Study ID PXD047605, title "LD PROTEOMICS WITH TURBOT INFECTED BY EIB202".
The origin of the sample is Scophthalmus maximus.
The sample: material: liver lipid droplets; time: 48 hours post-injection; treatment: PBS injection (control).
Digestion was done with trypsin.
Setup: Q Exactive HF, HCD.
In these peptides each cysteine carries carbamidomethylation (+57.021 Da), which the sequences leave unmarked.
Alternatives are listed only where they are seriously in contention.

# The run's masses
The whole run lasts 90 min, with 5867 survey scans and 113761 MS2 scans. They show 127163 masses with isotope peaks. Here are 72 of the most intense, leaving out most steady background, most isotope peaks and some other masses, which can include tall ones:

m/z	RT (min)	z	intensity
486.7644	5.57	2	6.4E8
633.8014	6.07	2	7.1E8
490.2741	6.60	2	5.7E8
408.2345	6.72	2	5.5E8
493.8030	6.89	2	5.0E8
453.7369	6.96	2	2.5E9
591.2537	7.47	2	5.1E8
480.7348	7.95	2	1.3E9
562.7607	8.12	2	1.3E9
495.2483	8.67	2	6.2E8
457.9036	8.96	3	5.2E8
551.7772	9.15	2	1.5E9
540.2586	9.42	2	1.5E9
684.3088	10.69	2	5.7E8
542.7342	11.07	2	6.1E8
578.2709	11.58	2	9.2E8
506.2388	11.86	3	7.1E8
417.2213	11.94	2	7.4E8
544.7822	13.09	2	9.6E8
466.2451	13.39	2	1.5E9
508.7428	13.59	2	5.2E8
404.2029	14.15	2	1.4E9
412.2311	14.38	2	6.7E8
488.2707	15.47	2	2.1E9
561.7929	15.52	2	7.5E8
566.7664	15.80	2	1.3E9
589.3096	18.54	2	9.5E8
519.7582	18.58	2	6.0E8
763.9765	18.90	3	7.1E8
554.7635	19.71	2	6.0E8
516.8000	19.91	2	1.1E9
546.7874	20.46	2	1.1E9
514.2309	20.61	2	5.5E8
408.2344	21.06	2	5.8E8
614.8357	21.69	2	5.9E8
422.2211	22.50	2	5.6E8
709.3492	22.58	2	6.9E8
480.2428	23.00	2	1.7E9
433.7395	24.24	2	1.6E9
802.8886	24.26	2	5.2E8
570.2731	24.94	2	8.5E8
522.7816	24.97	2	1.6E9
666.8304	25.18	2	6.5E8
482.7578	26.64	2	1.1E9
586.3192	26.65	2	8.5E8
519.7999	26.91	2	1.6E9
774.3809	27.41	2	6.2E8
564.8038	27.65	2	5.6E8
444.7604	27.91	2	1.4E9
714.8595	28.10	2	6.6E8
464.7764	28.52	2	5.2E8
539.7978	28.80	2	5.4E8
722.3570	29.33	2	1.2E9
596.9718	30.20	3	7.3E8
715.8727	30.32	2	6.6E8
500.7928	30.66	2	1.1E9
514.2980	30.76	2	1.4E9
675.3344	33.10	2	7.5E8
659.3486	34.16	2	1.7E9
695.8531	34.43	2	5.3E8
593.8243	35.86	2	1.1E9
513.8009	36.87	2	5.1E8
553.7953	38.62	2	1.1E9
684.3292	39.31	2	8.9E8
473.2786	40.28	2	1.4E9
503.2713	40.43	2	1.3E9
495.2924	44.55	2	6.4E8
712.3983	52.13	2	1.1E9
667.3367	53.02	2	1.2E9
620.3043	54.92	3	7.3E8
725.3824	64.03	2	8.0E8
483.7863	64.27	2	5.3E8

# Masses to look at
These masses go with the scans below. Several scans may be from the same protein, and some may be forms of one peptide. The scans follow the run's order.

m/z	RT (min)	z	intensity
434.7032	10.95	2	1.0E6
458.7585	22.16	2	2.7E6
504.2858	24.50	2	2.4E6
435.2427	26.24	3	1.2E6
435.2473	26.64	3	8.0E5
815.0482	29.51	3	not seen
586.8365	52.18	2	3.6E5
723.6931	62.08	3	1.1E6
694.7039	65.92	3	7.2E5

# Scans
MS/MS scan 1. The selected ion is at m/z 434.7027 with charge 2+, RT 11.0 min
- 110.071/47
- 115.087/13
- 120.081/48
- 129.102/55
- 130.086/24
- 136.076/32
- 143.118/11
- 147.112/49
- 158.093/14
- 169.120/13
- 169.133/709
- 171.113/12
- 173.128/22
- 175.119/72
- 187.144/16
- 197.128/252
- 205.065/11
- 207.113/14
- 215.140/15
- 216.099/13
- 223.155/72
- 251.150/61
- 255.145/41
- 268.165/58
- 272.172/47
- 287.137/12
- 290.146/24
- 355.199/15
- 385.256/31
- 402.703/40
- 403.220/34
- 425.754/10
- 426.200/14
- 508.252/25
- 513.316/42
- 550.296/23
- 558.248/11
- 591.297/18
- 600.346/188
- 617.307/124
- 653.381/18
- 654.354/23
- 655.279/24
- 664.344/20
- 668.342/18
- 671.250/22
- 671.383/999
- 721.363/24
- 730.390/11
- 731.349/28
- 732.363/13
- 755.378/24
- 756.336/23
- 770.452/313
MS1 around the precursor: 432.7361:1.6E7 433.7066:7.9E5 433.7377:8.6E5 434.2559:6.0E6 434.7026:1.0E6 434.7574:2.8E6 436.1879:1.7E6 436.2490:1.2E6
Fragment matches: {"y1 +R": 175.119, "y2 +D": 290.146, "y4 +FI": 550.296, "y5 +N": 664.344, "y6 +G": 721.363, "b2 +M(ox)G": 205.065, "y1-NH3": 158.093, "prec-CH4SO++": 402.703, "immonium F": 120.081}
Plausible peptides: {"M(ox)GNFIDR": 0.90}

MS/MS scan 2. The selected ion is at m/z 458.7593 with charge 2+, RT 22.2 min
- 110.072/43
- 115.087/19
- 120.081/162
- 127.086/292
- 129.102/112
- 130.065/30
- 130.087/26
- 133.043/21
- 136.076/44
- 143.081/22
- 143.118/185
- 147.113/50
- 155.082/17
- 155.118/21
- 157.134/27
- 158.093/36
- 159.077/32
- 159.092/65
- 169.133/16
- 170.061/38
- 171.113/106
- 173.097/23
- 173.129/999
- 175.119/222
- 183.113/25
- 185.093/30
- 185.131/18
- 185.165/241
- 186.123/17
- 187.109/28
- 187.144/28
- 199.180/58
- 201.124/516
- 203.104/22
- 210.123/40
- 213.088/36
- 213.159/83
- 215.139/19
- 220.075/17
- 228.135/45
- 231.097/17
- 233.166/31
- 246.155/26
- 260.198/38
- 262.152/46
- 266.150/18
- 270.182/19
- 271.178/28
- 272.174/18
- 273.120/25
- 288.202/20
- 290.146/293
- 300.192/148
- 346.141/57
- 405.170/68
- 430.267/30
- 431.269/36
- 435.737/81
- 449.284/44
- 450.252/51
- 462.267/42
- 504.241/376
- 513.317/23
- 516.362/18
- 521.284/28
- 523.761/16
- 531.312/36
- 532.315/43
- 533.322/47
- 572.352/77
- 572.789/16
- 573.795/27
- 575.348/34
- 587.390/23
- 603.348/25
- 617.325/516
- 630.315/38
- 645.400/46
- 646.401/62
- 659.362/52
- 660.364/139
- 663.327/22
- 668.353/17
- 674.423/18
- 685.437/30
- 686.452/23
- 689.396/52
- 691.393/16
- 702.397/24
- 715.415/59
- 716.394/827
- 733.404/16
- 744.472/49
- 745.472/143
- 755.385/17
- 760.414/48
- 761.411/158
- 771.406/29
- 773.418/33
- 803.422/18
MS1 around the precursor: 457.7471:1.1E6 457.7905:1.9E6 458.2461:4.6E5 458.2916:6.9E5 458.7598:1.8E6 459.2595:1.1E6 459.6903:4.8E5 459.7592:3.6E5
Fragment matches: {"y1 +R": 175.119, "y2 +D": 290.146, "y3 +D": 405.170, "y4 +V": 504.241, "y5 +I": 617.325, "y6 +V": 716.394, "b2 +SI": 201.124, "b3 +V": 300.192, "y1-NH3": 158.093, "y2-NH3": 273.120, "b2-H2O": 183.113, "a2": 173.129, "int. IV-CO": 185.165, "int. IV": 213.159}
Plausible peptides: {"SIVIVDDR": 0.95}

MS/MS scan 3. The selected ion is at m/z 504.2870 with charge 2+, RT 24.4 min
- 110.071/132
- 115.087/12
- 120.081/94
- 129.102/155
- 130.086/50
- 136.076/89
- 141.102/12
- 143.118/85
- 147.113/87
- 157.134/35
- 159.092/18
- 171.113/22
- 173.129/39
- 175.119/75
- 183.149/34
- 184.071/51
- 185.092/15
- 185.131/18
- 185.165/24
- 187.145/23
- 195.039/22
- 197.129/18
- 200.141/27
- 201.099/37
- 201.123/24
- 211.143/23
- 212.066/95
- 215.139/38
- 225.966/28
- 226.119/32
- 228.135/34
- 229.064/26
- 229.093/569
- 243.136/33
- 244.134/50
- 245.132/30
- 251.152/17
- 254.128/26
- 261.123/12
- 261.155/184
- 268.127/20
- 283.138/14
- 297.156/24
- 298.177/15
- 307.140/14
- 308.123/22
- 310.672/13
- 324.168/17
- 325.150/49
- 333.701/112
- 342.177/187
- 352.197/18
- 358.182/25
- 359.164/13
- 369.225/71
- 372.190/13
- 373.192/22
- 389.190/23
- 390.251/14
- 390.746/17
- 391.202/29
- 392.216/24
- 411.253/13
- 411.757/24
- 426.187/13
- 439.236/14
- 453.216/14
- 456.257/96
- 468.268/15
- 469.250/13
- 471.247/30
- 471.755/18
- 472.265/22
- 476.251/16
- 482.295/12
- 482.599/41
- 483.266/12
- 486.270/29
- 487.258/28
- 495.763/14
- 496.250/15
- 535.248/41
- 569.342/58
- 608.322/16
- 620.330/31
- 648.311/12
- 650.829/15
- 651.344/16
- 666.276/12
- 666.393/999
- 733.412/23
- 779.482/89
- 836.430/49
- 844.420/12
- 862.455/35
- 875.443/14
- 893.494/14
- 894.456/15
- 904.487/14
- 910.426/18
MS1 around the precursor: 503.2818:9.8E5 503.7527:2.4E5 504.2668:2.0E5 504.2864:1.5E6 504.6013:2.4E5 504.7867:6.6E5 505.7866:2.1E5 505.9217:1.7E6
Fragment matches: {"y1 +R": 175.119, "y3 +PP": 369.225, "y4 +S": 456.257, "y5 +I": 569.342, "y6 +P": 666.393, "y6++": 333.701, "y7 +L": 779.482, "b2 +NN": 229.093, "b3 +L": 342.177, "y3-NH3": 352.197, "b2-NH3": 212.066, "b3-H2O": 324.168, "b3-NH3": 325.150, "a2": 201.099, "int. IS-CO": 173.129, "int. LP-CO": 183.149, "int. SP": 185.092, "int. NL-CO": 200.141, "int. IS": 201.123, "int. LP": 211.143, "int. NL": 228.135, "int. PIS": 298.177}
Plausible peptides: {"NNLPISPPR": 0.99}
Likely also present: HLM(ox)HLELDITGSK [z=3] - y1 147.113, b2 251.152, y4 392.216, b4 535.248, y6 620.330, y7 733.412, y8 862.455

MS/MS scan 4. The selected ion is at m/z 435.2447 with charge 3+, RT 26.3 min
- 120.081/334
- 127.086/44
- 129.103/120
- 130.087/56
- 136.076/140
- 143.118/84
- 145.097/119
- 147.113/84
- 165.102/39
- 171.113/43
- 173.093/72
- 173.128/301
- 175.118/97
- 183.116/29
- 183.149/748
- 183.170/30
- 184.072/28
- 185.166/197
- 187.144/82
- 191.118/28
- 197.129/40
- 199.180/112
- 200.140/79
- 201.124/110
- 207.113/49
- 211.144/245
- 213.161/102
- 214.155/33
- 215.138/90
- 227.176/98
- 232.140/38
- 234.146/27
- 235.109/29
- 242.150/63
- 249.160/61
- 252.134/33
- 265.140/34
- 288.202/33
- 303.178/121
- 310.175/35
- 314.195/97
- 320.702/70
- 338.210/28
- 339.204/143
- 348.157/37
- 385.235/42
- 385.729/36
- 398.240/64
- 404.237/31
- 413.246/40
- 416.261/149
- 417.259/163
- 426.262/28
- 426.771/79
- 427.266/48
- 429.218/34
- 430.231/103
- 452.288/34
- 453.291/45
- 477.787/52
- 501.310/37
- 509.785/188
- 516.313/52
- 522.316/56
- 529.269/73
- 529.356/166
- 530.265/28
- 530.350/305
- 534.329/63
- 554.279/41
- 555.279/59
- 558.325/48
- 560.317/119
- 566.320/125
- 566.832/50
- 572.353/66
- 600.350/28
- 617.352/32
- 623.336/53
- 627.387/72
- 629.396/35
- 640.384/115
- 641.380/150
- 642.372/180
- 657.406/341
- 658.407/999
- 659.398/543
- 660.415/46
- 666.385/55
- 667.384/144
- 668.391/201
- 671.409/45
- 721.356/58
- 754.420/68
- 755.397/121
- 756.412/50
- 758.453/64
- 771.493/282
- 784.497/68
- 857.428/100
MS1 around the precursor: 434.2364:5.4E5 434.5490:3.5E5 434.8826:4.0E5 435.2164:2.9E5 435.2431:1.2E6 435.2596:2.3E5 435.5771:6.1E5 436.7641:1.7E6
Fragment matches: {"y1 +K": 147.113, "y4 +PGE": 430.231, "y5 +K": 558.325, "y6 +L": 671.409, "y7 +L": 784.497, "y9++ +SM(ox)": 509.785, "b2 +AT": 173.093, "y1-H2O": 129.103, "y1-NH3": 130.087, "y9-CH4SO++": 477.787, "a2": 145.097}
Plausible peptides: {"ATLSM(ox)LLKPGEK": 0.90}

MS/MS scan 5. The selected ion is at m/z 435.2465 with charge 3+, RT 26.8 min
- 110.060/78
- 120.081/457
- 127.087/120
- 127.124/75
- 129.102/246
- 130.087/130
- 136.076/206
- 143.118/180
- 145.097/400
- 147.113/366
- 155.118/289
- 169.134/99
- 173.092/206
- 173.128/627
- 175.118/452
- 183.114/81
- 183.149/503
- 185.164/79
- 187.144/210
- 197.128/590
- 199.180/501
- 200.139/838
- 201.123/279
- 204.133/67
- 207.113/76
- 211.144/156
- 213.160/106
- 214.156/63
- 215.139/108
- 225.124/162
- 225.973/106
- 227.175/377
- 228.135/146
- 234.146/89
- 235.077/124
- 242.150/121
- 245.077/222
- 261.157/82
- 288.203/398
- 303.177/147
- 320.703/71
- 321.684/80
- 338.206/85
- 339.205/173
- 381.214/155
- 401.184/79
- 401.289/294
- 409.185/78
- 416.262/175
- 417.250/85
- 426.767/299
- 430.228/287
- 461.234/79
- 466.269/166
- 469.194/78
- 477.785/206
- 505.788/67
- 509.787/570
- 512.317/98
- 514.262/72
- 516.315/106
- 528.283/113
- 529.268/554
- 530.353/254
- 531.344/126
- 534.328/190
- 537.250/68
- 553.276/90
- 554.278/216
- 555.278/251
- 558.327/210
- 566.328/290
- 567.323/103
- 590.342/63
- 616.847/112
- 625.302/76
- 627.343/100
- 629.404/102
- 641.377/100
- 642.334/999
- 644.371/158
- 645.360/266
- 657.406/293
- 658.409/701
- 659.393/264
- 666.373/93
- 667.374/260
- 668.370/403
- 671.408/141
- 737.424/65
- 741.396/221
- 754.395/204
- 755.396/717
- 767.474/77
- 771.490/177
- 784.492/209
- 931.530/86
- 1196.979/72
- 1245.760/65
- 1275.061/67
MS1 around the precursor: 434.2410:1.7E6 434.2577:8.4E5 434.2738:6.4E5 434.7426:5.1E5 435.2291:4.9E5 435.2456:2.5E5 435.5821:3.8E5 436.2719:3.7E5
The same precursor as scan 4 and at about the same time. The peaks in common include that scan's b2, y1, y4, y5, y6, y7 and y9++.
Fragment matches: {"y1 +K": 147.113, "y4 +PGE": 430.228, "y5 +K": 558.327, "y6 +L": 671.408, "y7 +L": 784.492, "y8 +M(ox)": 931.530, "y8++": 466.269, "y9++ +S": 509.787, "y10++ +L": 566.328, "y11++ +T": 616.847, "b2 +AT": 173.092, "y1-H2O": 129.102, "y1-NH3": 130.087, "y7-NH3": 767.474, "y9-CH4SO++": 477.785, "y10-CH4SO++": 534.328, "b10-H2O++": 505.788, "a2": 145.097}
Plausible peptides: {"ATLSM(ox)LLKPGEK": 0.99}

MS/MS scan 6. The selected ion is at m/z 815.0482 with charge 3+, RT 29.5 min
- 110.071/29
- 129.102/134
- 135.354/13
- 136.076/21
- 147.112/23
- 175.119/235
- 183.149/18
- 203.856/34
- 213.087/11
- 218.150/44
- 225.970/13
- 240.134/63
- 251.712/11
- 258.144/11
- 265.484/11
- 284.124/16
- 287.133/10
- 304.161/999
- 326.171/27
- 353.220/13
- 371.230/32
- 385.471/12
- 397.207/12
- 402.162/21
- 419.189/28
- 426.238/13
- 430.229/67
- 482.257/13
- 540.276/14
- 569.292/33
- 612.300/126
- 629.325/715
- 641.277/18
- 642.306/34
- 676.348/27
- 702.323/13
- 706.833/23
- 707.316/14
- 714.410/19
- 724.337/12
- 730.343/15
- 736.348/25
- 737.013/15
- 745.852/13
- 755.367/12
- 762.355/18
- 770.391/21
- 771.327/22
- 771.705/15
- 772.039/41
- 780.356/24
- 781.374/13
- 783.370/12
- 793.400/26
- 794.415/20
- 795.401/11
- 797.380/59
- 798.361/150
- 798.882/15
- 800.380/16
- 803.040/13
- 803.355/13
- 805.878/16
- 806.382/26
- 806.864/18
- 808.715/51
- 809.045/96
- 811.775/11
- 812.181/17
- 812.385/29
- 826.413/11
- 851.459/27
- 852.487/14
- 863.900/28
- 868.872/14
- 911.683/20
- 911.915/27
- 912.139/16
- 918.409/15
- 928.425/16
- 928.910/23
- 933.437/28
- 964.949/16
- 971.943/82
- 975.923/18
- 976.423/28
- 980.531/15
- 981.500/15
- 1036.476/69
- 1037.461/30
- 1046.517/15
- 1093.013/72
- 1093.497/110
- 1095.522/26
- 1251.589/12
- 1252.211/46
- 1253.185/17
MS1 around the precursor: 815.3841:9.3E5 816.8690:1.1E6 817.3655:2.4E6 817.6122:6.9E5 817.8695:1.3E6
Fragment matches: {"y1 +R": 175.119, "y7++": 426.238, "y8 +E": 980.531, "y11++ +AYH": 676.348, "y14++ +MED": 863.900, "y15++ +E": 928.425, "y16++ +S": 971.943, "y17++ +E": 1036.476, "y18++ +L": 1093.013, "y19+++ +K": 771.705, "b2 +EK": 258.144, "b3 +L": 371.230, "b8": 976.423, "b2-H2O": 240.134, "b3-H2O": 353.220, "b4-H2O": 482.257, "b5-H2O": 569.292, "prec-H2O+++": 808.715, "prec-NH3+++": 809.045, "immonium H": 110.071, "immonium Y": 136.076, "y19+++ iso1": 772.039}
Plausible peptides: {"EKLESEMEDAYHEHQANLLR isolated at M+1": 0.99}

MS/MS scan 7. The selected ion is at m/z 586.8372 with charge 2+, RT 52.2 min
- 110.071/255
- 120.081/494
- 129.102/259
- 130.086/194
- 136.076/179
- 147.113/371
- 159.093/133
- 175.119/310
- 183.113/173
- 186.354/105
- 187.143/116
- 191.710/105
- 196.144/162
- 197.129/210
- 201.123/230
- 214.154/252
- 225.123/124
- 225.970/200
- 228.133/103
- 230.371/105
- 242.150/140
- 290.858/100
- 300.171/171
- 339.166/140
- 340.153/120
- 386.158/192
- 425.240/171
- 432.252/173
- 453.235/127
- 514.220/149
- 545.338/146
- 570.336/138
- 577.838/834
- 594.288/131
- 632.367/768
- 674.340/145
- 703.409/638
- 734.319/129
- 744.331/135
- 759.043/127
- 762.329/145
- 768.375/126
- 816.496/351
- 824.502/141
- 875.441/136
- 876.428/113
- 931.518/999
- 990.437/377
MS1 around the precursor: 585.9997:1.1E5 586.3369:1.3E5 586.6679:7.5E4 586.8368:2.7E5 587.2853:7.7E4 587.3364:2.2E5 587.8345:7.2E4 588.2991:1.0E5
Fragment matches: {"y1 +R": 175.119, "y4 +ASV": 432.252, "y5 +L": 545.338, "y6 +S": 632.367, "y7 +A": 703.409, "y8 +L": 816.496, "y9 +D": 931.518, "b2 +QL": 242.150, "b2-NH3": 225.123, "b3-H2O": 339.166, "b3-NH3": 340.153, "b4-NH3": 453.235, "a2": 214.154, "prec-H2O++": 577.838, "int. SL-H2O": 183.113, "int. SL": 201.123}
Plausible peptides: {"QLDLASLASVR": 0.99}

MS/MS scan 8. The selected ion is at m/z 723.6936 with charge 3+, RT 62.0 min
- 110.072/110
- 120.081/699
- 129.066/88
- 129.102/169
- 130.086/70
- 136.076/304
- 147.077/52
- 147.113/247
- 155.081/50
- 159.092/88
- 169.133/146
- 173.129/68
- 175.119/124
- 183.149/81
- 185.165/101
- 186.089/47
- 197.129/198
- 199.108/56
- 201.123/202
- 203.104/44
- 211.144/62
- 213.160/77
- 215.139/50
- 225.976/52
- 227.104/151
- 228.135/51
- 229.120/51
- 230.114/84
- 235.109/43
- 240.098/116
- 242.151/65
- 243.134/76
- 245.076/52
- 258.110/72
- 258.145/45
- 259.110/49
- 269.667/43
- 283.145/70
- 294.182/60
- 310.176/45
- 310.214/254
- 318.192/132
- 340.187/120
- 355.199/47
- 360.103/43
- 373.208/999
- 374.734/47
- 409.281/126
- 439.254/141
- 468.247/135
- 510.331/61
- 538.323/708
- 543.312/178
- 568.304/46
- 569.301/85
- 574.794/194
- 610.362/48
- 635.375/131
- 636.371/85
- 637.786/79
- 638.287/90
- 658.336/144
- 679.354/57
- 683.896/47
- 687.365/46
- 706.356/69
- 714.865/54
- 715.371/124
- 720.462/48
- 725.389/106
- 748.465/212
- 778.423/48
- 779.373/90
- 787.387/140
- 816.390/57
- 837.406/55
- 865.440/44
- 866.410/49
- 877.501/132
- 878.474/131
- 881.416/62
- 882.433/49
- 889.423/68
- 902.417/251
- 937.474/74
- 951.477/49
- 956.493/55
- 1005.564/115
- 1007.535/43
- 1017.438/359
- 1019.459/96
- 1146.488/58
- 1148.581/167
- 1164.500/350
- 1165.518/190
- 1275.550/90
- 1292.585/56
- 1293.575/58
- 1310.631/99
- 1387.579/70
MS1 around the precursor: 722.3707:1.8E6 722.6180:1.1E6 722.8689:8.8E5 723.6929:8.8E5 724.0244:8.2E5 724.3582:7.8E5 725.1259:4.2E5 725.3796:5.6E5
Fragment matches: {"y1 +K": 147.113, "y3 +PE": 373.208, "y5 +GL": 543.312, "y6 +D": 658.336, "y7 +E": 787.387, "y8 +D": 902.417, "y9 +D": 1017.438, "y10 +F": 1164.500, "y11 +Q": 1292.585, "y14++ +PLE": 816.390, "b2 +PV": 197.129, "b3 +I": 310.214, "b4 +V": 409.281, "b5 +E": 538.323, "b6 +P": 635.375, "b7 +L": 748.465, "b8 +E": 877.501, "b9 +Q": 1005.564, "y1-H2O": 129.102, "y1-NH3": 130.086, "y2-H2O": 258.145, "y3-H2O": 355.199, "y10-H2O": 1146.488, "y11-NH3": 1275.550, "y11-H2O++": 637.786, "a2": 169.133, "a5": 510.331, "a7": 720.462, "int. PL-CO": 183.149, "int. VI-CO": 185.165, "int. EP-CO": 199.108, "int. VE-CO": 201.123, "int. PL": 211.144, "int. VI": 213.160, "int. LE-CO": 215.139, "int. EP": 227.104, "int. VE": 229.120, "int. EQ-CO": 230.114, "int. EQ-H2O": 240.098, "int. LE": 243.134, "int. DE": 245.076, "int. EQ": 258.110, "int. EPL": 340.187, "int. DDE": 360.103, "int. IVEP": 439.254, "int. PLEQ": 468.247, "immonium F": 120.081, "y11-H2O++ iso1": 638.287}
Plausible peptides: {"PVIVEPLEQFDDEDGLPEK": 0.99}

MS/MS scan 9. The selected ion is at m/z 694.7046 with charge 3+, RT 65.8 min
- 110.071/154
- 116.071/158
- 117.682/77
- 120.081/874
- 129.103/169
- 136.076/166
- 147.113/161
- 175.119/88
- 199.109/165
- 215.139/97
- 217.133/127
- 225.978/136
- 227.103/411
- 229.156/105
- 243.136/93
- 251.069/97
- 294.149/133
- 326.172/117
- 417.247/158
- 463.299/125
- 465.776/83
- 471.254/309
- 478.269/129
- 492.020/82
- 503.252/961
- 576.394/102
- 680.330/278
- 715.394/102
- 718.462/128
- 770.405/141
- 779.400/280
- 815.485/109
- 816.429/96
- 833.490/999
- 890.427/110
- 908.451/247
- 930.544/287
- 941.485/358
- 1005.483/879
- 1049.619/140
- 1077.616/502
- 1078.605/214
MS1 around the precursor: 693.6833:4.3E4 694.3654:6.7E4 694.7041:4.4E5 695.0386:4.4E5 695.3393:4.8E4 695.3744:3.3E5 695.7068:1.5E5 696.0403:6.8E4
Fragment matches: {"y1 +K": 147.113, "y2 +M(ox)": 294.149, "y4 +LA": 478.269, "y6 +SD": 680.330, "y7 +V": 779.400, "y8 +E": 908.451, "y9 +P": 1005.483, "y9++": 503.252, "b4": 463.299, "b5 +L": 576.394, "b7 +AA": 718.462, "b8 +D": 833.490, "b8++": 417.247, "b9 +P": 930.544, "b9++": 465.776, "b10 +F": 1077.616, "y1-H2O": 129.103, "y8-H2O": 890.427, "y9-CH4SO++": 471.254, "b8-H2O": 815.485, "a10": 1049.619, "int. PE-CO": 199.109, "int. PE": 227.103, "int. PEV": 326.172, "immonium H": 110.071, "immonium F": 120.081}
Plausible peptides: {"VLLHLAADPFPEVSDLAM(ox)K": 0.99}

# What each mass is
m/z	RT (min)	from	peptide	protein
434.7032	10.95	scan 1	M(ox)GNFIDR	sfpq
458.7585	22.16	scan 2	SIVIVDDR	sfpq
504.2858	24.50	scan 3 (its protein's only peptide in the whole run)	NNLPISPPR	Ig-like domain-containing protein (A0A6A4TMK4) (rests on one peptide)
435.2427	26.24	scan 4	ATLSM(ox)LLKPGEK	sfpq
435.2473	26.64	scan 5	ATLSM(ox)LLKPGEK	sfpq
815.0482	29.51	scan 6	EKLESEMEDAYHEHQANLLR isolated at M+1	sfpq
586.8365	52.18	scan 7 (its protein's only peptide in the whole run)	QLDLASLASVR	Retinol dehydrogenase 14-like (A0A6A4THM0) (rests on one peptide)
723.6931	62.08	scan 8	PVIVEPLEQFDDEDGLPEK	sfpq
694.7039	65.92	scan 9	VLLHLAADPFPEVSDLAM(ox)K	RPTOR

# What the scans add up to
- Scans 1, 2, 4, 5, 6 and 8: 5 peptides of Splicing factor proline/glutamine-rich (sfpq, A0A8D3DRG8). These scans cover residues 225-236, 345-352, 389-407, 462-481 and 543-549 of its 630 residues.